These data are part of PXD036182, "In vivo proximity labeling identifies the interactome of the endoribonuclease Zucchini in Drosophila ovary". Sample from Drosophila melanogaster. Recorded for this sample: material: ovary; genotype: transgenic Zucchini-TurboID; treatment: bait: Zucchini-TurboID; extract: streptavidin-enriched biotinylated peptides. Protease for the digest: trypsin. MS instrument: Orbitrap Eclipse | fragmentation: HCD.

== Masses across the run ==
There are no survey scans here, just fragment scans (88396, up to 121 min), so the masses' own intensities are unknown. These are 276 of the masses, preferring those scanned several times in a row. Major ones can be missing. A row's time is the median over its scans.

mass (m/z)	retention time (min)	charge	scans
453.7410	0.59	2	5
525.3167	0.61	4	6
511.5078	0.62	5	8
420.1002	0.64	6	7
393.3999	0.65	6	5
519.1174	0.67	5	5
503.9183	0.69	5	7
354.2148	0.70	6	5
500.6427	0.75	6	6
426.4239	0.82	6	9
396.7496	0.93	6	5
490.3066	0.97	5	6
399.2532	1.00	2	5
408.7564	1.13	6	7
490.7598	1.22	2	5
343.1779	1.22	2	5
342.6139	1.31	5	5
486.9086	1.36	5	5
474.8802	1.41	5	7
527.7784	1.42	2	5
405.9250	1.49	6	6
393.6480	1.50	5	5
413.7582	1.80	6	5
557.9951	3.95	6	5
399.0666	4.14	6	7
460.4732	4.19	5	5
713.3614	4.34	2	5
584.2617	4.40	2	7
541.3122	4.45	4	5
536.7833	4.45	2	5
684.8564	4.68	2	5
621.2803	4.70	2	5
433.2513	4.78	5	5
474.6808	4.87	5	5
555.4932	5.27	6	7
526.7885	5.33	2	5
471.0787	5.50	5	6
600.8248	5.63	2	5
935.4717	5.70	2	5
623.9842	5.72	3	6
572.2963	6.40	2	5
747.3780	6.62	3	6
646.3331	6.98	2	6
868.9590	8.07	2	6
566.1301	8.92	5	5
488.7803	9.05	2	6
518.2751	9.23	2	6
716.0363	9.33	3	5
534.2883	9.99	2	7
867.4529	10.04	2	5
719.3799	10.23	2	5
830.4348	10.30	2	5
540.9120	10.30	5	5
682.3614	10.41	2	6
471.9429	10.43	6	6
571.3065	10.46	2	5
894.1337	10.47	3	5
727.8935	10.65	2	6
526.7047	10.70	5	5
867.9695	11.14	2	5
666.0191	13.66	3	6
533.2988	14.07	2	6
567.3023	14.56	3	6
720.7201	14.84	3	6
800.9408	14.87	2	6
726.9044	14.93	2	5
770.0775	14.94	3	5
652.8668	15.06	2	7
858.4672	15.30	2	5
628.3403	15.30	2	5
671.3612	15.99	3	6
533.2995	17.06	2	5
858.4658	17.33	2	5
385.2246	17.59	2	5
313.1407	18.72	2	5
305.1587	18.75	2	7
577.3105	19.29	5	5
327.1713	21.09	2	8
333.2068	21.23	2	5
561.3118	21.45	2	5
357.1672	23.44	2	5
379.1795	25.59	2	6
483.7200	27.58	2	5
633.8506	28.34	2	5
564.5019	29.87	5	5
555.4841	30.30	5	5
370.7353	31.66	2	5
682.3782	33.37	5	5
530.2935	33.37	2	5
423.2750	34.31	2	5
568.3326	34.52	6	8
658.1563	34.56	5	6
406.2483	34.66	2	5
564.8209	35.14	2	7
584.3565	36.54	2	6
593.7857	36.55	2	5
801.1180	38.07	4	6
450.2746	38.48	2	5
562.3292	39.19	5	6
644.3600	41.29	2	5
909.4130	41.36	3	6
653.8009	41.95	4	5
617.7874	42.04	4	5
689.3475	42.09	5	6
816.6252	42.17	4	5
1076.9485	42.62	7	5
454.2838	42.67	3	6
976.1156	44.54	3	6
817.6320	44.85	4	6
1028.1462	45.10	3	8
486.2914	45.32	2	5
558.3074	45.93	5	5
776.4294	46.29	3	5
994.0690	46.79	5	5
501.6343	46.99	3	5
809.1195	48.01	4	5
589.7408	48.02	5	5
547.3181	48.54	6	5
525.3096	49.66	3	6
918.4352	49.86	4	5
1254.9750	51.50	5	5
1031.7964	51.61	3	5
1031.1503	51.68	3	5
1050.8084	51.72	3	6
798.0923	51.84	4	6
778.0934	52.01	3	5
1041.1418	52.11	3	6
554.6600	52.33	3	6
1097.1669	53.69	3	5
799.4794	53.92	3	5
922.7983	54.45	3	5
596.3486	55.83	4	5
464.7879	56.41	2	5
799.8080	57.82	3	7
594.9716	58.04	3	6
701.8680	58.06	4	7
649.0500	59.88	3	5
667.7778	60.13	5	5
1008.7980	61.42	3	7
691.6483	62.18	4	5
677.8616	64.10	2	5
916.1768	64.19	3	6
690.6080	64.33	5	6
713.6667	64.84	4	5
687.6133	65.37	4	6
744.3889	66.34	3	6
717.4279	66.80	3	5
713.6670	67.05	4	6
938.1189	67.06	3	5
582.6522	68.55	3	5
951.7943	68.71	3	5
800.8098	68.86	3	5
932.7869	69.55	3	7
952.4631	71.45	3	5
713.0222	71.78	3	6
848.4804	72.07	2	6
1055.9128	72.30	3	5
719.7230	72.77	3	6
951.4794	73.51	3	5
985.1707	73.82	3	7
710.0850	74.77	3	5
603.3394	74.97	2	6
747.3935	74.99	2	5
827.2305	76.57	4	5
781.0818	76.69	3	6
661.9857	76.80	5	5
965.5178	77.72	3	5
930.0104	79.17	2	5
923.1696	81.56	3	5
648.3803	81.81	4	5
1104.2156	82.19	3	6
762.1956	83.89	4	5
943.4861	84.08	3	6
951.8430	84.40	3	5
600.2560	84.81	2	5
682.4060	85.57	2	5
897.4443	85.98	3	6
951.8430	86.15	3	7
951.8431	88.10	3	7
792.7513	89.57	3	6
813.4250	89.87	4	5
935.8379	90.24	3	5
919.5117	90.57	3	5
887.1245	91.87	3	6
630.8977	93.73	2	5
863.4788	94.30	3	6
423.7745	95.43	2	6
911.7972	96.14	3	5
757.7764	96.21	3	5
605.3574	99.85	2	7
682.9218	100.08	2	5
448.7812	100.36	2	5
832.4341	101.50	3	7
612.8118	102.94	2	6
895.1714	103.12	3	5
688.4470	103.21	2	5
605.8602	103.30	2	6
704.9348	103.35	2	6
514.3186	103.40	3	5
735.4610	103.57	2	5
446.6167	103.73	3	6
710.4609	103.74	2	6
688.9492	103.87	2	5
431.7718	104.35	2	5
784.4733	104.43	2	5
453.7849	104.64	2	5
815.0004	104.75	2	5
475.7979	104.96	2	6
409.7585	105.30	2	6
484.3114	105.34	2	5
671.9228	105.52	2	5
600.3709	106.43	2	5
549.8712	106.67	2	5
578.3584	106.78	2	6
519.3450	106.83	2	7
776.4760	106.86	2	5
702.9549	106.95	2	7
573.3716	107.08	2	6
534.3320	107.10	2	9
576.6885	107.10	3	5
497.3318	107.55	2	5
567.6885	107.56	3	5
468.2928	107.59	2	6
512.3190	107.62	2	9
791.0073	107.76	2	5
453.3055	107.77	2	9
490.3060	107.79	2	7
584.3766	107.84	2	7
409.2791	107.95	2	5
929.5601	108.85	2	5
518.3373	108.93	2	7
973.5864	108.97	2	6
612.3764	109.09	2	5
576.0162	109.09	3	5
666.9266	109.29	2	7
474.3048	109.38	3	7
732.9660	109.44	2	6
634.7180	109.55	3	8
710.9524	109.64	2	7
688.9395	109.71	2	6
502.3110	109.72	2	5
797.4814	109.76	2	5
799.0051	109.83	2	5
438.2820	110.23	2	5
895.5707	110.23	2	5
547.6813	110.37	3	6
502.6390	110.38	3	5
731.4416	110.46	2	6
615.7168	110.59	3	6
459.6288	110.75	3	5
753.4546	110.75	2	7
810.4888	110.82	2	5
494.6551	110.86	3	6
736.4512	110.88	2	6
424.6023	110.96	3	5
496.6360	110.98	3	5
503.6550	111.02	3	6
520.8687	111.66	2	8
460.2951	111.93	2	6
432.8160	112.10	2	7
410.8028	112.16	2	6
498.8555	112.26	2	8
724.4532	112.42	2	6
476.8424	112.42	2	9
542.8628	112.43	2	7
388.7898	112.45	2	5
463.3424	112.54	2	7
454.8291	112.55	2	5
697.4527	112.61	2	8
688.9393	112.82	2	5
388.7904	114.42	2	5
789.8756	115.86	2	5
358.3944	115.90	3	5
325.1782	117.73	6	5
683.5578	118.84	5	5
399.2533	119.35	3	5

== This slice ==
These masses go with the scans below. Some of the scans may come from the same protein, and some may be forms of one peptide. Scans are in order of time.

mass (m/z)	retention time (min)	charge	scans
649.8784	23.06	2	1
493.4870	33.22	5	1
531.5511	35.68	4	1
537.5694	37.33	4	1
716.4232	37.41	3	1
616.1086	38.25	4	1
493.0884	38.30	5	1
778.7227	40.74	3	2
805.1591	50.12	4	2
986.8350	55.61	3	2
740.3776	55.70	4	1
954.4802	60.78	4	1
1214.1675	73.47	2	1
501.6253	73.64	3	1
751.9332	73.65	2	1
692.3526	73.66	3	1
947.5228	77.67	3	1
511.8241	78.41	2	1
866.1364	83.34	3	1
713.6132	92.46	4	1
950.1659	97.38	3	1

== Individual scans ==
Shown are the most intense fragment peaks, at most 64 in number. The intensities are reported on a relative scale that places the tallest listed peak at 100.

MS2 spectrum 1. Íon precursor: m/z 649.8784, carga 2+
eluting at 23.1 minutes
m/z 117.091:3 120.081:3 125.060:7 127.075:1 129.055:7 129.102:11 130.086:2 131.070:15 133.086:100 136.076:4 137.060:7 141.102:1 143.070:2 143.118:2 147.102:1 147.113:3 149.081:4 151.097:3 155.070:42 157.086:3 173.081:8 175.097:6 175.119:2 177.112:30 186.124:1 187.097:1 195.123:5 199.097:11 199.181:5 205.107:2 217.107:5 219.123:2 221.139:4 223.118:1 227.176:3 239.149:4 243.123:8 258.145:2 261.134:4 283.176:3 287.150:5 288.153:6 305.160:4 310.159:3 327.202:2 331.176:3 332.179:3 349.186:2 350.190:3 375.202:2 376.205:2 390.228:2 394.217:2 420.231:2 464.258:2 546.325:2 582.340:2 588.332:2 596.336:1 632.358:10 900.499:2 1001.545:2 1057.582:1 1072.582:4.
Call: LLATK[Biotin]GTLQK
ID confidence: 20%
Alternatives: LLATK[Biotin]GTIQK [20%]
The sequence fits with Ile and with Leu.
Annotation (top candidate):
| m/z | ion |
|---|---|
| 129.102 | y(1)-H2O+ |
| 130.086 | y(1)-NH3+ |
| 147.113 | y(1)+ |
| 199.181 | a(2)+ |
| 227.176 | b(2)+ |
| 258.145 | y(2)-NH3+ |
| 546.325 | y(5)+ |
| 900.499 | y(6)+ |
| 1001.545 | y(7)+ |
| 1072.582 | y(8)+ |

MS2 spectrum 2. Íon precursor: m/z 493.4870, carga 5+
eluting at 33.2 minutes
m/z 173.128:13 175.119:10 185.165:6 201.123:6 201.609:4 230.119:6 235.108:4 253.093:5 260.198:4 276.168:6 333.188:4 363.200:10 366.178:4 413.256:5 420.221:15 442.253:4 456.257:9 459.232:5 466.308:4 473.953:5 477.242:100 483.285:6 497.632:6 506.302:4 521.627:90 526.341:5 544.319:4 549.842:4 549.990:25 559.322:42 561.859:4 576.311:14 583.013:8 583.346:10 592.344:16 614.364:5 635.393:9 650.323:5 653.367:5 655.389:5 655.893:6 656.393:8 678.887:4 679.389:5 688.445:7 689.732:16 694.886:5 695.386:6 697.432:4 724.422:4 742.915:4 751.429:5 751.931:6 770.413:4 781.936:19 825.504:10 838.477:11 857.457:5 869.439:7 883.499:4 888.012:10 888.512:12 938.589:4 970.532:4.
Call: ALRDAKLDKSVIHDIVLVGGSTR
ID confidence: 99%
Annotation:
| m/z | ion |
|---|---|
| 175.119 | y(1)+ |
| 201.609 | y(4)-H2O++ |
| 230.119 | y(5)-H2O++ |
| 253.093 | int. HD |
| 276.168 | y(2)+ |
| 363.200 | y(3)+ |
| 366.178 | int. IHD |
| 420.221 | y(4)+ |
| 442.253 | b(8)++ |
| 456.257 | b(4)+ |
| 459.232 | y(5)-H2O+ |
| 477.242 | y(5)+ |
| 483.285 | b(13)+++ |
| 506.302 | b(9)++ |
| 521.627 | b(14)+++ |
| 559.322 | b(15)+++ |
| 576.311 | y(6)+ |
| 592.344 | b(16)+++ |
| 655.389 | b(6)+ |
| 655.893 | b(12)++ |
| 656.393 | b(12)++ iso1 |
| 724.422 | b(13)++ |
| 781.936 | b(14)++ |
| 838.477 | b(15)++ |
| 883.499 | b(8)+ |
| 888.012 | b(16)++ |
| 888.512 | b(16)++ iso1 |

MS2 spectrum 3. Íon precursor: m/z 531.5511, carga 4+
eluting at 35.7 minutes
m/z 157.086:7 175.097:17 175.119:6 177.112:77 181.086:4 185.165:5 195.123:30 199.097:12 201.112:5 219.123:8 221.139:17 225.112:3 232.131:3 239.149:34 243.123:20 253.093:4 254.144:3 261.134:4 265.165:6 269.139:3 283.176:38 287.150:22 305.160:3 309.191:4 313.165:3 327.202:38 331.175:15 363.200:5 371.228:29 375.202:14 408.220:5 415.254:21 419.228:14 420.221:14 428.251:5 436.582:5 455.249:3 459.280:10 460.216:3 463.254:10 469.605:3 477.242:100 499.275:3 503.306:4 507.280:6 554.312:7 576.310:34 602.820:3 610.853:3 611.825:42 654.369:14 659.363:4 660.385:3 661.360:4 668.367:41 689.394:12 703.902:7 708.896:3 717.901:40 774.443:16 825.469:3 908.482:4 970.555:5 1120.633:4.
Against scan 2, this peptide measures about 340.22 Da lighter. The peaks in common include that scan's y(1)+, y(3)+, y(4)+, y(5)+ and y(6)+. Shifted by that mass, divided by the ion's charge: that scan's b(13)++ to 554.312 (b(10)++ here), b(14)++ to 611.825 (b(11)++ here), b(14)+++ to 408.220 (b(11)+++ here), b(15)++ to 668.367 (b(12)++ here), b(16)++ to 717.901 (b(13)++ here).
Call: DAKLDKSVIHDIVLVGGSTR
ID confidence: 99%
Annotation:
| m/z | ion |
|---|---|
| 175.119 | y(1)+ |
| 327.202 | int. LVGG |
| 363.200 | y(3)+ |
| 408.220 | b(11)+++ |
| 420.221 | y(4)+ |
| 428.251 | b(4)+ |
| 460.216 | y(5)-NH3+ |
| 477.242 | y(5)+ |
| 554.312 | b(10)++ |
| 576.310 | y(6)+ |
| 602.820 | b(11)-H2O++ |
| 611.825 | b(11)++ |
| 659.363 | b(12)-H2O++ |
| 668.367 | b(12)++ |
| 689.394 | y(7)+ |
| 708.896 | b(13)-H2O++ |
| 717.901 | b(13)++ |
| 774.443 | b(14)++ |
| 970.555 | b(9)+ |

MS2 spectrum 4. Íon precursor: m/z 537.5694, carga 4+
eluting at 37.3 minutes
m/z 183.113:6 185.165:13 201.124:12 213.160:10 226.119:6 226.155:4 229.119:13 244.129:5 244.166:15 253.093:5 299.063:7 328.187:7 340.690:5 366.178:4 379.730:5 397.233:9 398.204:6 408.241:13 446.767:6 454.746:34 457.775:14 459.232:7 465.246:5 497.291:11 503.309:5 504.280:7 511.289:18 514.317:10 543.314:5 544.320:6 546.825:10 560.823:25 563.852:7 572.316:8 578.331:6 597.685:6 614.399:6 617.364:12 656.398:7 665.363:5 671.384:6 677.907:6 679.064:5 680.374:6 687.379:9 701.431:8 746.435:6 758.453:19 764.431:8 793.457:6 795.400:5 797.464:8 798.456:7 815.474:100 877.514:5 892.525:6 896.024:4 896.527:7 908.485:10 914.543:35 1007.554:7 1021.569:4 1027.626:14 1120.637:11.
Call: LDKSVIHDIVLVGGSTRIPK
ID confidence: 99%
Annotation:
| m/z | ion |
|---|---|
| 185.165 | int. VI-CO |
| 201.124 | a(2)+ |
| 213.160 | int. VI |
| 226.155 | y(2)-H2O+ |
| 229.119 | b(2)+ |
| 244.129 | int. DK |
| 244.166 | y(2)+ |
| 253.093 | int. HD |
| 328.187 | int. DIV |
| 366.178 | int. IHD |
| 379.730 | y(7)++ |
| 397.233 | b(7)++ |
| 408.241 | y(8)++ |
| 454.746 | b(8)++ |
| 457.775 | y(9)++ |
| 465.246 | int. VIHD |
| 511.289 | b(9)++ |
| 514.317 | y(10)++ |
| 543.314 | b(5)+ |
| 560.823 | b(10)++ |
| 563.852 | y(11)++ |
| 614.399 | y(5)+ |
| 617.364 | b(11)++ |
| 656.398 | b(6)+ |
| 677.907 | y(13)++ |
| 701.431 | y(6)+ |
| 746.435 | y(14)++ |
| 758.453 | y(7)+ |
| 793.457 | b(7)+ |
| 797.464 | y(8)-H2O+ |
| 815.474 | y(8)+ |
| 896.527 | y(9)-H2O+ |
| 908.485 | b(8)+ |
| 914.543 | y(9)+ |
| 1021.569 | b(9)+ |
| 1027.626 | y(10)+ |
| 1120.637 | b(10)+ |

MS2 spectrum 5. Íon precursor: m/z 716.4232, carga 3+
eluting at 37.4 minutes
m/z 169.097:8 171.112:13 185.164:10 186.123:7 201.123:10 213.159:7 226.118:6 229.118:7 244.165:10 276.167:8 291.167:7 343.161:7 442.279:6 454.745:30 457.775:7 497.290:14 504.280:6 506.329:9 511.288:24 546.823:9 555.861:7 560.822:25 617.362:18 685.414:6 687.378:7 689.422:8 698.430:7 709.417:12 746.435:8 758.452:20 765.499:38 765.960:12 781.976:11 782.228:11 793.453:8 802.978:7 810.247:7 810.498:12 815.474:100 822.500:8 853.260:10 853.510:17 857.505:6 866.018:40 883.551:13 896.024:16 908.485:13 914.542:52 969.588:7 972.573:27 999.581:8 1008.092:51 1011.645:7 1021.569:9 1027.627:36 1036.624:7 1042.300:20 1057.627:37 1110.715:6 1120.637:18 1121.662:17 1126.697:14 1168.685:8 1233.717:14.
Same neutral mass as scan 4, in a different charge state and at about the same time. The peaks in common include scan 4's b(11)++, y(2)+, y(7)+, y(8)+, y(9)+, y(9)++, y(10)+ and y(14)++.
Call: LDKSVIHDIVLVGGSTRIPK
ID confidence: 99%
Annotation:
| m/z | ion |
|---|---|
| 185.164 | int. VI-CO |
| 201.123 | a(2)+ |
| 213.159 | int. VI |
| 229.118 | b(2)+ |
| 244.165 | y(2)+ |
| 454.745 | b(8)++ |
| 457.775 | y(9)++ |
| 511.288 | b(9)++ |
| 560.822 | b(10)++ |
| 617.362 | b(11)++ |
| 746.435 | y(14)++ |
| 758.452 | y(7)+ |
| 793.453 | b(7)+ |
| 802.978 | y(15)++ |
| 815.474 | y(8)+ |
| 908.485 | b(8)+ |
| 914.542 | y(9)+ |
| 1021.569 | b(9)+ |
| 1027.627 | y(10)+ |
| 1120.637 | b(10)+ |
| 1126.697 | y(11)+ |
| 1233.717 | b(11)+ |

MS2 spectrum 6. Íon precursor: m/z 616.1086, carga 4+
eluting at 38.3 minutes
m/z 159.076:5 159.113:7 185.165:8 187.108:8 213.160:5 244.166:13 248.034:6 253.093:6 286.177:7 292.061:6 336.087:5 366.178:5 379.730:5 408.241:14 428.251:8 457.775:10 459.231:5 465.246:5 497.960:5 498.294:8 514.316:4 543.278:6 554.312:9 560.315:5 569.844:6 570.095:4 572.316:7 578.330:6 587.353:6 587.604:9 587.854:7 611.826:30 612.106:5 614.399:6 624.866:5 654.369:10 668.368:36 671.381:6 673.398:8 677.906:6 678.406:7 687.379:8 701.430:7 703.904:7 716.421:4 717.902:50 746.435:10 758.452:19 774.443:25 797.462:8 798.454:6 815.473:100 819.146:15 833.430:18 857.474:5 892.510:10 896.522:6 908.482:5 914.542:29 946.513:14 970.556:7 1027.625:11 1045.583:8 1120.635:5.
Against scan 4, the neutral mass is about 314.16 Da heavier. Recurring here: that scan's y(8)+, y(8)++, y(9)+, y(9)++, y(10)+, y(10)++, y(13)++ and y(14)++. Moved by the same mass, divided by the ion's charge: scan 4's b(2)+ to 543.278 (b(5)+ here), b(5)+ to 857.474 (b(8)+ here), b(6)+ to 970.556 (b(9)+ here), b(7)++ to 554.312 (b(10)++ here), b(8)++ to 611.826 (b(11)++ here).
Call: DAKLDKSVIHDIVLVGGSTRIPK
ID confidence: 99%
Annotation:
| m/z | ion |
|---|---|
| 159.076 | a(2)+ |
| 159.113 | int. SV-CO |
| 185.165 | int. VI-CO |
| 187.108 | int. SV |
| 213.160 | int. VI |
| 244.166 | y(2)+ |
| 253.093 | int. HD |
| 366.178 | int. IHD |
| 379.730 | y(7)++ |
| 408.241 | y(8)++ |
| 428.251 | b(4)+ |
| 457.775 | y(9)++ |
| 465.246 | int. VIHD |
| 497.960 | y(14)+++ |
| 498.294 | y(14)+++ iso1 |
| 514.316 | y(10)++ |
| 543.278 | b(5)+ |
| 554.312 | b(10)++ |
| 587.353 | y(22)++++ |
| 587.604 | y(22)++++ iso1 |
| 587.854 | y(22)++++ iso2 |
| 611.826 | b(11)++ |
| 614.399 | y(5)+ |
| 668.368 | b(12)++ |
| 677.906 | y(13)++ |
| 678.406 | y(13)++ iso1 |
| 701.430 | y(6)+ |
| 716.421 | y(20)+++ |
| 717.902 | b(13)++ |
| 746.435 | y(14)++ |
| 758.452 | y(7)+ |
| 774.443 | b(14)++ |
| 797.462 | y(8)-H2O+ |
| 798.454 | y(8)-NH3+ |
| 815.473 | y(8)+ |
| 857.474 | b(8)+ |
| 914.542 | y(9)+ |
| 970.556 | b(9)+ |
| 1027.625 | y(10)+ |

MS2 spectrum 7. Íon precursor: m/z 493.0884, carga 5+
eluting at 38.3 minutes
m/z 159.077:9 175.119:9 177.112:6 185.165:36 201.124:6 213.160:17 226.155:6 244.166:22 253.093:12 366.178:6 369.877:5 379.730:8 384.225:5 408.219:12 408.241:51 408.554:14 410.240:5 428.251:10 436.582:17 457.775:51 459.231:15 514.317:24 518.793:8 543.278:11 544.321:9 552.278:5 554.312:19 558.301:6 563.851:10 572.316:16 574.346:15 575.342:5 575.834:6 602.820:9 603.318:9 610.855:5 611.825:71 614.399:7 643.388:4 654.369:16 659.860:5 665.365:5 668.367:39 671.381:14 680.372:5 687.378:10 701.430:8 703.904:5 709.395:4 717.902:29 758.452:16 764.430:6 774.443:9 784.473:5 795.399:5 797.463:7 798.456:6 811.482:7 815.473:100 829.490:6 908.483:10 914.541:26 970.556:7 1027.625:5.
The same neutral mass as scan 6, at another charge and at about the same time. Recurring here: scan 6's y(7)+, y(7)++, y(8)+, y(8)++, y(9)+, y(9)++, y(10)+ and y(10)++.
Call: DAKLDKSVIHDIVLVGGSTRIPK
ID confidence: 99%
Annotation:
| m/z | ion |
|---|---|
| 159.077 | a(2)+ |
| 185.165 | int. VI-CO |
| 213.160 | int. VI |
| 226.155 | y(2)-H2O+ |
| 244.166 | y(2)+ |
| 253.093 | int. HD |
| 366.178 | int. IHD |
| 369.877 | b(10)+++ |
| 379.730 | y(7)++ |
| 408.219 | b(11)+++ |
| 408.241 | y(8)++ |
| 408.554 | b(11)+++ iso1 |
| 410.240 | b(4)-H2O+ |
| 428.251 | b(4)+ |
| 457.775 | y(9)++ |
| 514.317 | y(10)++ |
| 543.278 | b(5)+ |
| 554.312 | b(10)++ |
| 563.851 | y(11)++ |
| 602.820 | b(11)-H2O++ |
| 603.318 | b(11)-NH3++ |
| 611.825 | b(11)++ |
| 614.399 | y(5)+ |
| 659.860 | b(12)-NH3++ |
| 668.367 | b(12)++ |
| 701.430 | y(6)+ |
| 709.395 | b(13)-NH3++ |
| 717.902 | b(13)++ |
| 758.452 | y(7)+ |
| 774.443 | b(14)++ |
| 797.463 | y(8)-H2O+ |
| 815.473 | y(8)+ |
| 914.541 | y(9)+ |
| 970.556 | b(9)+ |
| 1027.625 | y(10)+ |

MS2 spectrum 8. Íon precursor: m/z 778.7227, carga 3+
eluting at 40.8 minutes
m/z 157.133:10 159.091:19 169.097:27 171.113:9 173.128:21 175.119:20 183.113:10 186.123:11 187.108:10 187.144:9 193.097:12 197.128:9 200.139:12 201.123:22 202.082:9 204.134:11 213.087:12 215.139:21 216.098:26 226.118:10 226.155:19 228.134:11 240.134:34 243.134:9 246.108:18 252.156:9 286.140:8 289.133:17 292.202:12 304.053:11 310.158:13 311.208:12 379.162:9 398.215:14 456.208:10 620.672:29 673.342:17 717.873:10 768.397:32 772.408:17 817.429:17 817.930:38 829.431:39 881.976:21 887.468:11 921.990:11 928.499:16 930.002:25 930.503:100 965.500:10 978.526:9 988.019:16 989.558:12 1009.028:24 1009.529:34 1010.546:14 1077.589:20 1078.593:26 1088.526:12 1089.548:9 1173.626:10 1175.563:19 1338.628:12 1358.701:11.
Call: APAVGIDLGTTYSC[Carbamidomethyl]VGVFQH[Carbamidomethyl]GK
ID confidence: 65%
Alternatives: APAVGIDLGTTYSC[Carbamidomethyl]VGVFQHGK[Carbamidomethyl] [10%]
Localization is not certain.
Annotation (top candidate):
| m/z | ion |
|---|---|
| 169.097 | b(2)+ |
| 186.123 | y(2)-H2O+ |
| 187.108 | y(2)-NH3+ |
| 204.134 | y(2)+ |
| 228.134 | int. AVG |
| 240.134 | b(3)+ |
| 286.140 | int. GID |
| 398.215 | y(3)+ |
| 673.342 | y(5)+ |
| 772.408 | y(6)+ |
| 829.431 | y(7)+ |
| 928.499 | y(8)+ |
| 978.526 | b(11)-H2O+ |
| 1088.526 | y(9)+ |
| 1175.563 | y(10)+ |
| 1338.628 | y(11)+ |

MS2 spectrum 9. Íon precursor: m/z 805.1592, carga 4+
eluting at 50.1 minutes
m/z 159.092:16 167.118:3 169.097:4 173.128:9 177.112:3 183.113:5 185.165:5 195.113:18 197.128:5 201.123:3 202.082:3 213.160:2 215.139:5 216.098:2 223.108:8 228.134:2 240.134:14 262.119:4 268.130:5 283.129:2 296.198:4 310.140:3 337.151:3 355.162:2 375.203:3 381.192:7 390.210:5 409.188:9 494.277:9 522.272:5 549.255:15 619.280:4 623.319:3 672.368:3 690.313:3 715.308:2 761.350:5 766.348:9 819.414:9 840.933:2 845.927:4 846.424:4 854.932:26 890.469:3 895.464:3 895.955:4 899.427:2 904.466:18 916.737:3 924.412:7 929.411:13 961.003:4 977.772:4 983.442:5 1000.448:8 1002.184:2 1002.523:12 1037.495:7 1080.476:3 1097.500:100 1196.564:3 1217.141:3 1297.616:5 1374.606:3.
Call: MKETAEAYLGKTVTNAVITVPAYFNDSQR
ID confidence: 99%
Annotation:
| m/z | ion |
|---|---|
| 169.097 | int. PA |
| 173.128 | int. TV-CO |
| 183.113 | int. TV-H2O |
| 185.165 | int. VI-CO |
| 197.128 | int. VP |
| 201.123 | int. TV |
| 213.160 | int. VI |
| 215.139 | int. IT |
| 216.098 | int. TN |
| 262.119 | int. FN |
| 310.140 | y(5)++ |
| 390.210 | y(3)+ |
| 549.255 | y(9)++ |
| 619.280 | y(5)+ |
| 690.313 | b(6)+ |
| 761.350 | b(7)+ |
| 766.348 | y(6)+ |
| 819.414 | b(15)++ |
| 845.927 | b(16)-H2O++ |
| 846.424 | b(16)-NH3++ |
| 854.932 | b(16)++ |
| 895.464 | b(17)-H2O++ |
| 895.955 | b(17)-NH3++ |
| 904.466 | b(17)++ |
| 924.412 | b(8)+ |
| 929.411 | y(7)+ |
| 961.003 | b(18)++ |
| 1000.448 | y(8)+ |
| 1002.523 | b(19)-H2O++ |
| 1037.495 | b(9)+ |
| 1080.476 | y(9)-NH3+ |
| 1097.500 | y(9)+ |
| 1196.564 | y(10)+ |
| 1297.616 | y(11)+ |

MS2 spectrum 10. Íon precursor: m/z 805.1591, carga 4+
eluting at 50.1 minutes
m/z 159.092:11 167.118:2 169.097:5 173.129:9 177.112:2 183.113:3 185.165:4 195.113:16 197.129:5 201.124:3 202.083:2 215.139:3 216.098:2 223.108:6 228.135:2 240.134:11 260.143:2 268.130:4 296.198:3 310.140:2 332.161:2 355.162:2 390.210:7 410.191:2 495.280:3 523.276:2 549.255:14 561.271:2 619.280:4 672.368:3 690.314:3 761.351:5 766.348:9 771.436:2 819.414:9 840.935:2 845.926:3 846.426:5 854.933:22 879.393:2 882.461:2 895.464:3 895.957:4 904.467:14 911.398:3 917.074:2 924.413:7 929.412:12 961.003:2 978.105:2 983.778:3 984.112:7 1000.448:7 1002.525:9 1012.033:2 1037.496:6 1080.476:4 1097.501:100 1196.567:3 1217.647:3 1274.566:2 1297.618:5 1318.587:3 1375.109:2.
Same precursor as scan 9 and at about the same time. The peaks in common include scan 9's y(5)++, y(6)+, y(7)+, y(8)+, y(9)+, y(9)++, y(10)+ and y(11)+.
Call: MKETAEAYLGKTVTNAVITVPAYFNDSQR
ID confidence: 99%
Annotation:
| m/z | ion |
|---|---|
| 169.097 | int. PA |
| 173.129 | int. TV-CO |
| 183.113 | int. TV-H2O |
| 197.129 | int. VP |
| 201.124 | int. TV |
| 215.139 | int. IT |
| 216.098 | int. TN |
| 260.143 | b(2)+ |
| 310.140 | y(5)++ |
| 332.161 | int. PAY |
| 390.210 | y(3)+ |
| 549.255 | y(9)++ |
| 561.271 | b(5)+ |
| 619.280 | y(5)+ |
| 690.314 | b(6)+ |
| 761.351 | b(7)+ |
| 766.348 | y(6)+ |
| 819.414 | b(15)++ |
| 845.926 | b(16)-H2O++ |
| 846.426 | b(16)-NH3++ |
| 854.933 | b(16)++ |
| 895.464 | b(17)-H2O++ |
| 895.957 | b(17)-NH3++ |
| 904.467 | b(17)++ |
| 911.398 | y(7)-H2O+ |
| 924.413 | b(8)+ |
| 929.412 | y(7)+ |
| 961.003 | b(18)++ |
| 1000.448 | y(8)+ |
| 1002.525 | b(19)-H2O++ |
| 1037.496 | b(9)+ |
| 1080.476 | y(9)-NH3+ |
| 1097.501 | y(9)+ |
| 1196.567 | y(10)+ |
| 1217.647 | b(23)-H2O++ |
| 1297.618 | y(11)+ |

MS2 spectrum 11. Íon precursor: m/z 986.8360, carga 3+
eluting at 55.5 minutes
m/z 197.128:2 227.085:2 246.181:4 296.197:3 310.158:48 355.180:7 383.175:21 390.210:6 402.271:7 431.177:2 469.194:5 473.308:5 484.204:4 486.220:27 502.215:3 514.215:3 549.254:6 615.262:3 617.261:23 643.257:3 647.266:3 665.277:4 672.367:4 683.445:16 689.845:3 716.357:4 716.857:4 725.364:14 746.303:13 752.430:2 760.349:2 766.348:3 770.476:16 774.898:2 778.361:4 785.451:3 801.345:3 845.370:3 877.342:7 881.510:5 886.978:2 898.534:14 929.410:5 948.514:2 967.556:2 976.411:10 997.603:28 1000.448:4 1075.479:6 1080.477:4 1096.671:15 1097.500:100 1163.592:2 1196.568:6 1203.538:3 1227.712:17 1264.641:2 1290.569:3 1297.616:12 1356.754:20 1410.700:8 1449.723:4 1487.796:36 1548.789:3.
Relative to scan 10, the neutral mass is about 259.12 Da lighter. The peaks in common include that scan's y(3)+, y(6)+, y(7)+, y(8)+, y(9)+, y(9)++, y(10)+ and y(11)+. Moved by the same mass, divided by the ion's charge: that scan's b(8)+ to 665.277 (b(6)+ here), b(9)+ to 778.361 (b(7)+ here), b(15)++ to 689.845 (b(13)++ here), b(16)++ to 725.364 (b(14)++ here), b(17)++ to 774.898 (b(15)++ here).
Call: ETAEAYLGKTVTNAVITVPAYFNDSQR
ID confidence: 99%
Annotation:
| m/z | ion |
|---|---|
| 390.210 | y(3)+ |
| 431.177 | b(4)+ |
| 484.204 | b(5)-H2O+ |
| 502.215 | b(5)+ |
| 549.254 | y(9)++ |
| 647.266 | b(6)-H2O+ |
| 665.277 | b(6)+ |
| 689.845 | b(13)++ |
| 716.357 | b(14)-H2O++ |
| 716.857 | b(14)-NH3++ |
| 725.364 | b(14)++ |
| 760.349 | b(7)-H2O+ |
| 766.348 | y(6)+ |
| 774.898 | b(15)++ |
| 778.361 | b(7)+ |
| 929.410 | y(7)+ |
| 1000.448 | y(8)+ |
| 1080.477 | y(9)-NH3+ |
| 1097.500 | y(9)+ |
| 1163.592 | b(11)+ |
| 1196.568 | y(10)+ |
| 1264.641 | b(12)+ |
| 1297.616 | y(11)+ |
| 1410.700 | y(12)+ |
| 1449.723 | b(14)+ |
| 1548.789 | b(15)+ |

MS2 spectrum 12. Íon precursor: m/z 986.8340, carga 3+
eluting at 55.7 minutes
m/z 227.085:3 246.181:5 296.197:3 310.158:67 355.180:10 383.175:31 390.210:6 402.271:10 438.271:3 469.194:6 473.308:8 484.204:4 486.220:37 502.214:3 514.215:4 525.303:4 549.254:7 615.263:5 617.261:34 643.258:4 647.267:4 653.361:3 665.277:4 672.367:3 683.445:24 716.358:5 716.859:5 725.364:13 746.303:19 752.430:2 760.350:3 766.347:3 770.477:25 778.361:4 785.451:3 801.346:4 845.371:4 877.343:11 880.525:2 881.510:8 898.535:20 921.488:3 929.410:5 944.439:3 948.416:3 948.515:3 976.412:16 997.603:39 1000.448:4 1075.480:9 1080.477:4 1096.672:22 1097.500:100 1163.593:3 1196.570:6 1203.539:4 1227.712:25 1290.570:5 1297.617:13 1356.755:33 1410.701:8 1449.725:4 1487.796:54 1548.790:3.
The same precursor as scan 11 and at about the same time. Recurring here: that scan's y(6)+, y(7)+, y(8)+, y(9)+, y(9)++, y(10)+, y(11)+ and y(12)+.
Call: ETAEAYLGKTVTNAVITVPAYFNDSQR
ID confidence: 99%
Annotation:
| m/z | ion |
|---|---|
| 390.210 | y(3)+ |
| 484.204 | b(5)-H2O+ |
| 502.214 | b(5)+ |
| 549.254 | y(9)++ |
| 647.267 | b(6)-H2O+ |
| 665.277 | b(6)+ |
| 716.358 | b(14)-H2O++ |
| 716.859 | b(14)-H2O++ iso1 |
| 725.364 | b(14)++ |
| 760.350 | b(7)-H2O+ |
| 766.347 | y(6)+ |
| 778.361 | b(7)+ |
| 929.410 | y(7)+ |
| 1000.448 | y(8)+ |
| 1080.477 | y(9)-NH3+ |
| 1097.500 | y(9)+ |
| 1163.593 | b(11)+ |
| 1196.570 | y(10)+ |
| 1297.617 | y(11)+ |
| 1410.701 | y(12)+ |
| 1449.725 | b(14)+ |
| 1548.790 | b(15)+ |

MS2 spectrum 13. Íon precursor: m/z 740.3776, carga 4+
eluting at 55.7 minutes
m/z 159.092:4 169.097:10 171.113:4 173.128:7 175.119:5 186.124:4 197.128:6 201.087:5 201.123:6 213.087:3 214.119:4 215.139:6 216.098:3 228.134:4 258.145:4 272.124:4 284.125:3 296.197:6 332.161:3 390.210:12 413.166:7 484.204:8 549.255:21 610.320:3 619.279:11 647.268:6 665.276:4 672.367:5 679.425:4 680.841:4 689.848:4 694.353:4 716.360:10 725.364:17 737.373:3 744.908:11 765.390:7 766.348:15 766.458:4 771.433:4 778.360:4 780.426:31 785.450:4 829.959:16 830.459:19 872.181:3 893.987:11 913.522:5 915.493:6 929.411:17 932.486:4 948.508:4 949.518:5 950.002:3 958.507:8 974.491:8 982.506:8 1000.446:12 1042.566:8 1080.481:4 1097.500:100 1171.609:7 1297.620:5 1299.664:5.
Same neutral mass as scan 12, at another charge and at about the same time. Shared peaks include that scan's b(14)++, y(3)+, y(6)+, y(7)+, y(8)+, y(9)+, y(9)++ and y(11)+.
Call: ETAEAYLGKTVTNAVITVPAYFNDSQR
ID confidence: 90%
Annotation:
| m/z | ion |
|---|---|
| 169.097 | int. PA |
| 171.113 | int. LG |
| 173.128 | int. TV-CO |
| 175.119 | y(1)+ |
| 186.124 | int. GK |
| 197.128 | int. VP |
| 201.087 | int. AE |
| 201.123 | int. TV |
| 213.087 | b(2)-H2O+ |
| 215.139 | int. IT |
| 216.098 | int. TN |
| 272.124 | int. AEA |
| 284.125 | b(3)-H2O+ |
| 332.161 | int. PAY |
| 390.210 | y(3)+ |
| 413.166 | b(4)-H2O+ |
| 484.204 | b(5)-H2O+ |
| 549.255 | y(9)++ |
| 619.279 | y(5)+ |
| 647.268 | b(6)-H2O+ |
| 665.276 | b(6)+ |
| 680.841 | b(13)-H2O++ |
| 689.848 | b(13)++ |
| 716.360 | b(14)-H2O++ |
| 725.364 | b(14)++ |
| 766.348 | y(6)+ |
| 778.360 | b(7)+ |
| 929.411 | y(7)+ |
| 1000.446 | y(8)+ |
| 1080.481 | y(9)-NH3+ |
| 1097.500 | y(9)+ |
| 1297.620 | y(11)+ |

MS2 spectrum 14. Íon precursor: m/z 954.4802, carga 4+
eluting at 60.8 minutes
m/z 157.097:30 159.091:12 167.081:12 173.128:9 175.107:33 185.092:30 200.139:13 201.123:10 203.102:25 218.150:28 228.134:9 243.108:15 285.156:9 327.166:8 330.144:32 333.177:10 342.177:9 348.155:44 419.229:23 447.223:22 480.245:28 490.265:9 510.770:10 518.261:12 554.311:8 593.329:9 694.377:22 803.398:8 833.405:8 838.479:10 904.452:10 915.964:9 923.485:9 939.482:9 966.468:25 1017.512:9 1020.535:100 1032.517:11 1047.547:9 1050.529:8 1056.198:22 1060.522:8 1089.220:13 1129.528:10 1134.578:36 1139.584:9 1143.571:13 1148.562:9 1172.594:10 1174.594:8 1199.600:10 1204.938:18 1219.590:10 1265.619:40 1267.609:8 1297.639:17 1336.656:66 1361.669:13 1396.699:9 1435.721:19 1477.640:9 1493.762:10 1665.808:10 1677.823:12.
Call: TTPSYVAFTDTERLIGDAAKNQVAMNPTQTIFDAK
ID confidence: 99%
Annotation:
| m/z | ion |
|---|---|
| 175.107 | a(2)+ |
| 185.092 | b(2)-H2O+ |
| 200.139 | y(2)-H2O+ |
| 201.123 | y(2)-NH3+ |
| 203.102 | b(2)+ |
| 218.150 | y(2)+ |
| 228.134 | int. QV |
| 243.108 | int. NQ |
| 327.166 | int. PTQ |
| 330.144 | int. PSY-H2O |
| 333.177 | y(3)+ |
| 342.177 | int. NQV |
| 348.155 | int. PSY |
| 419.229 | int. VAFT |
| 447.223 | int. PSYV |
| 480.245 | y(4)+ |
| 490.265 | int. QTIF |
| 510.770 | y(9)++ |
| 518.261 | int. PSYVA |
| 593.329 | y(5)+ |
| 694.377 | y(6)+ |
| 923.485 | y(8)+ |
| 1020.535 | y(9)+ |
| 1032.517 | y(28)+++ |
| 1056.198 | y(29)+++ |
| 1060.522 | y(20)++ |
| 1089.220 | y(30)+++ |
| 1134.578 | y(10)+ |
| 1143.571 | y(31)+++ |
| 1172.594 | y(32)+++ |
| 1204.938 | y(33)+++ |
| 1265.619 | y(11)+ |
| 1336.656 | y(12)+ |
| 1435.721 | y(13)+ |
| 1677.823 | y(15)+ |

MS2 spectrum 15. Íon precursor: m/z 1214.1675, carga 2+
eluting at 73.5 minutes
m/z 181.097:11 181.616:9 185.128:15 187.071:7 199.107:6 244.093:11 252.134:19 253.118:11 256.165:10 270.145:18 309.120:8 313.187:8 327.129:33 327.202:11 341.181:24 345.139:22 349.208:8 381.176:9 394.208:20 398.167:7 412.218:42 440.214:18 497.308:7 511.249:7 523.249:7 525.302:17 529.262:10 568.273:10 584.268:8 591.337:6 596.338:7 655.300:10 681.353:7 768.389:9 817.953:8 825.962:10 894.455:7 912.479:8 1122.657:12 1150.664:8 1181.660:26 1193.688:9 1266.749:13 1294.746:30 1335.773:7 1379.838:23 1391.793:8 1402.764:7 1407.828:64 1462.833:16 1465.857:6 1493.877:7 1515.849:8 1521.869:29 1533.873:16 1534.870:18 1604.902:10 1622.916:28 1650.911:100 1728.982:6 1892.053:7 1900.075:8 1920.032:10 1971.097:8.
Call: DAGTIAGLNVLRIINEPTAAAIAY
ID confidence: 99%
Annotation:
| m/z | ion |
|---|---|
| 181.097 | int. PT-H2O |
| 185.128 | int. IA |
| 187.071 | b(2)+ |
| 199.107 | int. PT |
| 244.093 | b(3)+ |
| 252.134 | int. PTA-H2O |
| 253.118 | y(2)+ |
| 256.165 | int. AAI |
| 270.145 | int. PTA |
| 327.129 | b(4)-H2O+ |
| 327.202 | int. LNV |
| 341.181 | int. PTAA |
| 345.139 | b(4)+ |
| 412.218 | int. PTAAA |
| 440.214 | b(5)-H2O+ |
| 511.249 | b(6)-H2O+ |
| 525.302 | int. PTAAAI |
| 529.262 | b(6)+ |
| 568.273 | b(7)-H2O+ |
| 591.337 | b(12)++ |
| 681.353 | b(8)-H2O+ |
| 825.962 | b(16)++ |
| 894.455 | b(10)-H2O+ |
| 912.479 | b(10)+ |
| 1181.660 | b(12)+ |
| 1266.749 | a(13)+ |
| 1294.746 | b(13)+ |
| 1379.838 | a(14)+ |
| 1402.764 | y(13)+ |
| 1407.828 | b(14)+ |
| 1493.877 | a(15)+ |
| 1515.849 | y(14)+ |
| 1521.869 | b(15)+ |
| 1622.916 | a(16)+ |
| 1650.911 | b(16)+ |
| 1892.053 | a(19)+ |
| 1920.032 | b(19)+ |

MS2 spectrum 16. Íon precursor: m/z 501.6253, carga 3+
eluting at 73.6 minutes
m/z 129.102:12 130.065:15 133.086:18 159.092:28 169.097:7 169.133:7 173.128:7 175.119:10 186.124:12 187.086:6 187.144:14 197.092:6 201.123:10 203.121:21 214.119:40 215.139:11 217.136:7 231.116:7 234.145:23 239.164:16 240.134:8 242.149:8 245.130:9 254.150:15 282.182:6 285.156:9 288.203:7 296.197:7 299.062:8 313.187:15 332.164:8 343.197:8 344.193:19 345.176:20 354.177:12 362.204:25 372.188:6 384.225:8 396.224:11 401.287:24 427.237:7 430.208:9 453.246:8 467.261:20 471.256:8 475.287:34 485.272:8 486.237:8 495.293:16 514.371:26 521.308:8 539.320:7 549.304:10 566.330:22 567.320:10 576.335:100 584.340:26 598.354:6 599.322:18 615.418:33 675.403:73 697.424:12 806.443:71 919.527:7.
Call: VNVASLIMVTLQSK
ID confidence: 99%
Annotation:
| m/z | ion |
|---|---|
| 129.102 | y(1)-H2O+ |
| 173.128 | int. SL-CO |
| 186.124 | a(2)+ |
| 187.144 | int. TL-CO |
| 197.092 | b(2)-NH3+ |
| 201.123 | int. SL |
| 203.121 | int. MV-CO |
| 214.119 | b(2)+ |
| 215.139 | int. TL |
| 217.136 | int. IM-CO |
| 231.116 | int. MV |
| 234.145 | y(2)+ |
| 242.149 | int. LQ |
| 245.130 | int. IM |
| 285.156 | int. NVA |
| 313.187 | b(3)+ |
| 332.164 | int. MVT |
| 343.197 | int. TLQ |
| 344.193 | y(3)-H2O+ |
| 345.176 | y(3)-NH3+ |
| 362.204 | y(3)+ |
| 372.188 | int. NVAS |
| 384.225 | b(4)+ |
| 453.246 | b(5)-H2O+ |
| 471.256 | b(5)+ |
| 475.287 | y(4)+ |
| 566.330 | b(6)-H2O+ |
| 576.335 | y(5)+ |
| 584.340 | b(6)+ |
| 675.403 | y(6)+ |
| 697.424 | b(7)+ |
| 806.443 | y(7)+ |
| 919.527 | y(8)+ |

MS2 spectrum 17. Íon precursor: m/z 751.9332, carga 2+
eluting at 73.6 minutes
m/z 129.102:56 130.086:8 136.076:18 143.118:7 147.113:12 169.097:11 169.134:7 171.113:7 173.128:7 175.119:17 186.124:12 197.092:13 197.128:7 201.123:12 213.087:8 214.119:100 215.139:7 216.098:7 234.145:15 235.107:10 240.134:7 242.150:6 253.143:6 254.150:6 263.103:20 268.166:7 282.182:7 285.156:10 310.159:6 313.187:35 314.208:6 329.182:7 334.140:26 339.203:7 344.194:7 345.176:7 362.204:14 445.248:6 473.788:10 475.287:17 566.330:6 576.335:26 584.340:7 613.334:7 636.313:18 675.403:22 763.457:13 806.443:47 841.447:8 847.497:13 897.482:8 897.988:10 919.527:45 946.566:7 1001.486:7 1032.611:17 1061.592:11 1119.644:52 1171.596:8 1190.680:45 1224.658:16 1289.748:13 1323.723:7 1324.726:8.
Same neutral mass as scan 16, in a different charge state and at about the same time. Shared peaks include scan 16's b(6)+, y(2)+, y(3)+, y(4)+, y(5)+, y(6)+, y(7)+ and y(8)+.
Call: VNVASLIMVTLQSK
ID confidence: 99%
Annotation:
| m/z | ion |
|---|---|
| 129.102 | y(1)-H2O+ |
| 130.086 | y(1)-NH3+ |
| 143.118 | int. VA-CO |
| 147.113 | y(1)+ |
| 171.113 | int. VA |
| 173.128 | int. SL-CO |
| 186.124 | a(2)+ |
| 197.092 | b(2)-NH3+ |
| 197.128 | int. TL-H2O |
| 201.123 | int. SL |
| 214.119 | b(2)+ |
| 215.139 | int. TL |
| 216.098 | int. QS |
| 234.145 | y(2)+ |
| 242.150 | int. LQ |
| 285.156 | int. NVA |
| 313.187 | b(3)+ |
| 314.208 | int. SLI |
| 329.182 | int. LQS |
| 344.194 | y(3)-H2O+ |
| 345.176 | y(3)-NH3+ |
| 362.204 | y(3)+ |
| 445.248 | int. SLIM |
| 475.287 | y(4)+ |
| 566.330 | b(6)-H2O+ |
| 576.335 | y(5)+ |
| 584.340 | b(6)+ |
| 675.403 | y(6)+ |
| 806.443 | y(7)+ |
| 919.527 | y(8)+ |
| 1032.611 | y(9)+ |
| 1119.644 | y(10)+ |
| 1190.680 | y(11)+ |
| 1289.748 | y(12)+ |

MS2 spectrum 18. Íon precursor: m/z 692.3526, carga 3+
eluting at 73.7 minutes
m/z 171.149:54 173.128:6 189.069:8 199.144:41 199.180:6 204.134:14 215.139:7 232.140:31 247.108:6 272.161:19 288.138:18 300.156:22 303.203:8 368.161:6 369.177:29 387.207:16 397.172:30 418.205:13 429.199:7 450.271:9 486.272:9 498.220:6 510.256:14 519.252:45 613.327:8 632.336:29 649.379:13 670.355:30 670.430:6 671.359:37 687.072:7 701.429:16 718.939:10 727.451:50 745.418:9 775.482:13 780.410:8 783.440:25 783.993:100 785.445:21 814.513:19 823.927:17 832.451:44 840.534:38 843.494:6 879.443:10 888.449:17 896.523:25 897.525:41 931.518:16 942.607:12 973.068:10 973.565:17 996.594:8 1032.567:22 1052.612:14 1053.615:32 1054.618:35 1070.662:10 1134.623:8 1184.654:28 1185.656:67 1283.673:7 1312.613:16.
Call: [Acetyl]-SGLESYINHTVSIITADGR
ID confidence: 99%
Annotation:
| m/z | ion |
|---|---|
| 232.140 | y(2)+ |
| 272.161 | a(3)+ |
| 300.156 | b(3)+ |
| 418.205 | y(4)+ |
| 429.199 | b(4)+ |
| 498.220 | b(5)-H2O+ |
| 519.252 | y(5)+ |
| 632.336 | y(6)+ |
| 745.418 | y(7)+ |
| 780.410 | y(14)++ |
| 823.927 | y(15)++ |
| 832.451 | y(8)+ |
| 879.443 | y(16)-H2O++ |
| 888.449 | y(16)++ |
| 931.518 | y(9)+ |
| 1032.567 | y(10)+ |
| 1283.673 | y(12)+ |
| 1312.613 | b(12)-H2O+ |
Probably co-isolated: VVMGVILGYFVGK/2 at m/z 691.40, with b(2)+ 199.144, y(2)+ 204.134, y(3)+ 303.203, b(4)+ 387.207, y(4)+ 450.271, b(5)+ 486.272, y(6)+ 670.355, y(7)+ 783.440, y(8)+ 896.523, y(10)+ 1052.612

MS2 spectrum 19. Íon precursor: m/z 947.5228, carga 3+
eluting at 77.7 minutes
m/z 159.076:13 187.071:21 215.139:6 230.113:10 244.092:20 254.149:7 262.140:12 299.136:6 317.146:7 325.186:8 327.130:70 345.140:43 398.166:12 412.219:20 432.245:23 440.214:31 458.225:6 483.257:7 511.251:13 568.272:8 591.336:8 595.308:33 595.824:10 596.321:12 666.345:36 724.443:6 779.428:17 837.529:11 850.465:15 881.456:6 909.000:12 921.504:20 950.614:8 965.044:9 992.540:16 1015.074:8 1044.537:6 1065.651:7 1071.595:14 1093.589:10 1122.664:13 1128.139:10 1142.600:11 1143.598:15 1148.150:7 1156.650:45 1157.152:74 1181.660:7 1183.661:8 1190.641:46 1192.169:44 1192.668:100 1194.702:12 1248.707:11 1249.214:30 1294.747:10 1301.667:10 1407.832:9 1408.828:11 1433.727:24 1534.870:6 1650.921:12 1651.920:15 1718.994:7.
Compared with scan 15, this peptide measures about 413.23 Da heavier. Shared peaks include that scan's b(2)+, b(3)+, b(4)+, b(12)+, b(12)++, b(13)+, b(14)+ and b(16)+. Moved by the same mass: that scan's y(2)+ to 666.345 (y(6)+ here).
Call: DAGTIAGLNVLRIINEPTAAAIAYGLDK
ID confidence: 99%
Annotation:
| m/z | ion |
|---|---|
| 159.076 | a(2)+ |
| 187.071 | b(2)+ |
| 215.139 | int. TI |
| 230.113 | int. AGT |
| 244.092 | b(3)+ |
| 262.140 | y(2)+ |
| 317.146 | a(4)+ |
| 327.130 | b(4)-H2O+ |
| 345.140 | b(4)+ |
| 412.219 | int. PTAAA |
| 432.245 | y(4)+ |
| 440.214 | b(5)-H2O+ |
| 458.225 | b(5)+ |
| 511.251 | b(6)-H2O+ |
| 568.272 | b(7)-H2O+ |
| 591.336 | b(12)++ |
| 595.308 | y(5)+ |
| 595.824 | y(12)++ |
| 596.321 | y(12)++ iso1 |
| 666.345 | y(6)+ |
| 779.428 | y(7)+ |
| 850.465 | y(8)+ |
| 921.504 | y(9)+ |
| 965.044 | y(18)++ |
| 992.540 | y(10)+ |
| 1071.595 | y(20)++ |
| 1093.589 | y(11)+ |
| 1128.139 | y(21)++ |
| 1156.650 | y(22)++ |
| 1157.152 | y(22)++ iso1 |
| 1181.660 | b(12)+ |
| 1183.661 | y(23)-NH3++ |
| 1190.641 | y(12)+ |
| 1192.169 | y(23)++ |
| 1192.668 | y(23)++ iso1 |
| 1248.707 | y(24)++ |
| 1249.214 | y(24)++ iso1 |
| 1294.747 | b(13)+ |
| 1301.667 | y(13)-H2O+ |
| 1407.832 | b(14)+ |
| 1408.828 | b(14)+ iso1 |
| 1433.727 | y(14)+ |
| 1650.921 | b(16)+ |
| 1651.920 | b(16)+ iso1 |

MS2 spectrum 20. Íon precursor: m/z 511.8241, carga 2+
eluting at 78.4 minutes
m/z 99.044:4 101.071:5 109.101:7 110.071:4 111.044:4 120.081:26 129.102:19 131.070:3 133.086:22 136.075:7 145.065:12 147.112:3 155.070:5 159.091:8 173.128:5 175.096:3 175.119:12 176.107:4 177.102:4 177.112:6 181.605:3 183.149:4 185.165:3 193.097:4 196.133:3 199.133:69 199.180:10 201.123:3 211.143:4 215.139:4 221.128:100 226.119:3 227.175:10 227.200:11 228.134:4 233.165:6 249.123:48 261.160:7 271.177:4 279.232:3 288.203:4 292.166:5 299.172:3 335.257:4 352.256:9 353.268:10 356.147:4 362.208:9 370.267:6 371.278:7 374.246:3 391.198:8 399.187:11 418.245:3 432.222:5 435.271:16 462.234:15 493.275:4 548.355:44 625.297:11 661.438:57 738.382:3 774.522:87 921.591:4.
Call: TFLLLFIR
ID confidence: 99%
Annotation:
| m/z | ion |
|---|---|
| 120.081 | imm(F) |
| 175.119 | y(1)+ |
| 199.180 | int. LL-CO |
| 221.128 | a(2)+ |
| 227.175 | int. LL |
| 233.165 | int. FL-CO |
| 249.123 | b(2)+ |
| 261.160 | int. FL |
| 271.177 | y(2)-NH3+ |
| 288.203 | y(2)+ |
| 362.208 | b(3)+ |
| 374.246 | int. FLL |
| 418.245 | y(3)-NH3+ |
| 435.271 | y(3)+ |
| 548.355 | y(4)+ |
| 661.438 | y(5)+ |
| 774.522 | y(6)+ |
| 921.591 | y(7)+ |

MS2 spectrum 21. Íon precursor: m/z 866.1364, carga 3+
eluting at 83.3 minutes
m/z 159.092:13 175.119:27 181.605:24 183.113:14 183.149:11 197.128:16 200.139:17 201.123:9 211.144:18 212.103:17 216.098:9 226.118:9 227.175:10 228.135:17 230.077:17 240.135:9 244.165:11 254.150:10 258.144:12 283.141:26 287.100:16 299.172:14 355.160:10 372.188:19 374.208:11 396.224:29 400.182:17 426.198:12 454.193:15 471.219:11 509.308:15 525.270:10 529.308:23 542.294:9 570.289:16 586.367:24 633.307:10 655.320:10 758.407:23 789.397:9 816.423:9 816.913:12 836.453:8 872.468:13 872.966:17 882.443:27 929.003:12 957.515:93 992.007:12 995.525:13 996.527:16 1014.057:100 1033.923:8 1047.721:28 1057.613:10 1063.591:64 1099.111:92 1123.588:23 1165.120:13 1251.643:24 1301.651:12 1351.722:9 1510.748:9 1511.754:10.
Call: GDNIAVIGLIDETIDSRLDLANIR
ID confidence: 90%
Annotation:
| m/z | ion |
|---|---|
| 175.119 | y(1)+ |
| 200.139 | int. NI-CO |
| 227.175 | int. LI |
| 228.135 | int. NI |
| 230.077 | int. DN |
| 287.100 | b(3)+ |
| 299.172 | int. NIA |
| 372.188 | a(4)+ |
| 400.182 | b(4)+ |
| 454.193 | b(5)-NH3+ |
| 471.219 | b(5)+ |
| 529.308 | y(9)++ |
| 542.294 | a(6)+ |
| 570.289 | b(6)+ |
| 586.367 | y(5)+ |
| 758.407 | y(13)++ |
| 836.453 | b(9)-NH3+ |
| 872.468 | y(15)++ |
| 872.966 | y(15)++ iso1 |
| 929.003 | y(16)++ |
| 957.515 | y(17)++ |
| 1014.057 | y(18)++ |
| 1057.613 | y(9)+ |
| 1063.591 | y(19)++ |
| 1099.111 | y(20)++ |

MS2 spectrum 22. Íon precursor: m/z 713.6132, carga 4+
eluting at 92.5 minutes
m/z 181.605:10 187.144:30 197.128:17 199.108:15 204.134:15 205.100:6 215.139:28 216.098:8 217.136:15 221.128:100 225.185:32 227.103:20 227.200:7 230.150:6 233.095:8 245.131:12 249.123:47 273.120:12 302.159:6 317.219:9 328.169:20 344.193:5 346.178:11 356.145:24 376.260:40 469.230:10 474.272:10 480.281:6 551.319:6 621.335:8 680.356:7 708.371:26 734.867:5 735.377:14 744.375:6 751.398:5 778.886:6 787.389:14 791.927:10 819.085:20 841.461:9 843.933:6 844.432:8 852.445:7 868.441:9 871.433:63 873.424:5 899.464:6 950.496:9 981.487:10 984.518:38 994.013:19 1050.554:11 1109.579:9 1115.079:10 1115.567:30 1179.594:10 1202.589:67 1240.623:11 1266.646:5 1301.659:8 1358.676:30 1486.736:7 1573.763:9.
Call: TFFPEEISSMVLTKMKETAEAYLGK via the M+1 peak
ID confidence: 99%
Annotation:
| m/z | ion |
|---|---|
| 204.134 | y(2)+ |
| 221.128 | a(2)+ |
| 249.123 | b(2)+ |
| 317.219 | y(3)+ |
| 356.145 | int. PEE |
| 469.230 | int. PEEI |
| 474.272 | int. LTKM |
| 480.281 | y(4)+ |
| 551.319 | y(5)+ |
| 680.356 | y(6)+ |
| 751.398 | y(7)+ |
| 791.927 | y(14)++ |
| 819.085 | y(22)+++ |
| 841.461 | y(15)++ |
| 852.445 | y(8)+ |
| 871.433 | b(15)++ |
| 950.496 | y(17)++ |
| 981.487 | y(9)+ |
| 994.013 | y(18)++ |
| 1050.554 | y(19)++ |
| 1109.579 | y(10)+ |
| 1115.079 | y(20)++ |
| 1179.594 | y(21)++ |
| 1240.623 | y(11)+ |
| 1301.659 | y(23)++ |

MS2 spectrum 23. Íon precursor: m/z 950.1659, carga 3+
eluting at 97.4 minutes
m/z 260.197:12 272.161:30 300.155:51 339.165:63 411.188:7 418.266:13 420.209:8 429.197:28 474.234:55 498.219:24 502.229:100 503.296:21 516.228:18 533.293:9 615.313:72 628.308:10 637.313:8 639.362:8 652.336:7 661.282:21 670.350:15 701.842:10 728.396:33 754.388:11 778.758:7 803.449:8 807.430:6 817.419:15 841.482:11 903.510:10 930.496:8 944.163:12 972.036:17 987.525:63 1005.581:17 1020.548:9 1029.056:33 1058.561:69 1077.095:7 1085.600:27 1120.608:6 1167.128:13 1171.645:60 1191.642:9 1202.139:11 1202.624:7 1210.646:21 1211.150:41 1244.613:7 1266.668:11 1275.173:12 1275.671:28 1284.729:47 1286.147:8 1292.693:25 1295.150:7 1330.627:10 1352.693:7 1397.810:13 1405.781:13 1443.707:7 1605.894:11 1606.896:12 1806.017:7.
Against scan 18, the neutral mass is about 773.44 Da heavier. The peaks in common include that scan's b(3)+ and b(4)+. Moved by the same mass: scan 18's y(2)+ to 1005.581 (y(9)+ here), y(4)+ to 1191.642 (y(11)+ here), y(5)+ to 1292.693 (y(12)+ here), y(6)+ to 1405.781 (y(13)+ here), y(8)+ to 1605.894 (y(15)+ here).
Call: [Acetyl]-SGLESYINHTVSIITADGRNFIGTLK
ID confidence: 99%
Annotation:
| m/z | ion |
|---|---|
| 260.197 | y(2)+ |
| 272.161 | a(3)+ |
| 300.155 | b(3)+ |
| 411.188 | b(4)-H2O+ |
| 418.266 | y(4)+ |
| 429.197 | b(4)+ |
| 498.219 | b(5)-H2O+ |
| 503.296 | y(9)++ |
| 516.228 | b(5)+ |
| 661.282 | b(6)-H2O+ |
| 803.449 | y(15)++ |
| 903.510 | y(17)++ |
| 944.163 | prec-H2O+++ |
| 972.036 | y(18)++ |
| 1005.581 | y(9)+ |
| 1020.548 | y(19)-NH3++ |
| 1029.056 | y(19)++ |
| 1077.095 | y(20)-NH3++ |
| 1085.600 | y(20)++ |
| 1120.608 | y(10)+ |
| 1167.128 | y(21)++ |
| 1191.642 | y(11)+ |
| 1202.139 | y(22)-NH3++ |
| 1210.646 | y(22)++ |
| 1211.150 | y(22)++ iso1 |
| 1244.613 | b(23)++ |
| 1266.668 | y(23)-NH3++ |
| 1275.173 | y(23)++ |
| 1275.671 | y(12)-NH3+ |
| 1286.147 | b(24)-H2O++ |
| 1292.693 | y(12)+ |
| 1295.150 | b(24)++ |
| 1330.627 | b(12)+ |
| 1405.781 | y(13)+ |
| 1443.707 | b(13)+ |
| 1605.894 | y(15)+ |
| 1606.896 | y(15)+ iso1 |
| 1806.017 | y(17)+ |

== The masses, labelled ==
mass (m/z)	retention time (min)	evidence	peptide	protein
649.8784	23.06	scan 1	LLATK[Biotin]GTLQK (only a guess)	PlexA, if the peptide is right
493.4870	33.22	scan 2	ALRDAKLDKSVIHDIVLVGGSTR	Hsc70-4
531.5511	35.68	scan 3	DAKLDKSVIHDIVLVGGSTR	Hsc70-4
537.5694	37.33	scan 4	LDKSVIHDIVLVGGSTRIPK	Hsc70-4
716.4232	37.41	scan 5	LDKSVIHDIVLVGGSTRIPK	Hsc70-4
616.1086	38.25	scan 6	DAKLDKSVIHDIVLVGGSTRIPK	Hsc70-4
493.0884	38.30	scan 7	DAKLDKSVIHDIVLVGGSTRIPK	Hsc70-4
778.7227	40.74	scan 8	APAVGIDLGTTYSC[Carbamidomethyl]VGVFQH[Carbamidomethyl]GK (uncertain)	Hsc70-4, if the peptide is right
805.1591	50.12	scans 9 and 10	MKETAEAYLGKTVTNAVITVPAYFNDSQR	Hsc70-4
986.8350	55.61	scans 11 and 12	ETAEAYLGKTVTNAVITVPAYFNDSQR	Hsc70-4
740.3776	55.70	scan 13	ETAEAYLGKTVTNAVITVPAYFNDSQR	Hsc70-4
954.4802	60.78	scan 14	TTPSYVAFTDTERLIGDAAKNQVAMNPTQTIFDAK	Hsc70-4
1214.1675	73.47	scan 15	DAGTIAGLNVLRIINEPTAAAIAY	Hsc70-4
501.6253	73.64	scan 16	VNVASLIMVTLQSK	PlexA
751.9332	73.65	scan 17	VNVASLIMVTLQSK	PlexA
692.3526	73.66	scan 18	[Acetyl]-SGLESYINHTVSIITADGR	l(3)neo7
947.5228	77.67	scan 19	DAGTIAGLNVLRIINEPTAAAIAYGLDK	Hsc70-4
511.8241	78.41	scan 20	TFLLLFIR	PlexA
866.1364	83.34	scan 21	GDNIAVIGLIDETIDSRLDLANIR	l(3)neo7
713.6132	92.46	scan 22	TFFPEEISSMVLTKMKETAEAYLGK via the M+1 peak	Hsc70-4
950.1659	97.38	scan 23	[Acetyl]-SGLESYINHTVSIITADGRNFIGTLK	l(3)neo7

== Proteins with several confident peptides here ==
- Scans 2, 3, 4, 5, 6, 7, 9, 10, 11, 12, 13, 14, 15, 19 and 22: 10 peptides of Heat shock 70 kDa protein cognate 4 (Hsc70-4, P11147). These scans cover residues 37-71, 113-155, 160-187 and 320-345 of its 651 residues. Scan 8 may belong here too.
- Scans 16, 17 and 20: 2 peptides of Plexin A, isoform A (PlexA, Q9V491). These scans cover residues 1402-1409 and 1423-1436 of its 1945 residues. Scan 1 may belong here too.
- Scans 18, 21 and 23: 3 peptides of U6 snRNA-associated Sm-like protein LSm8 (l(3)neo7, Q9W087). These scans cover residues 2-27 and 63-86 of its 95 residues.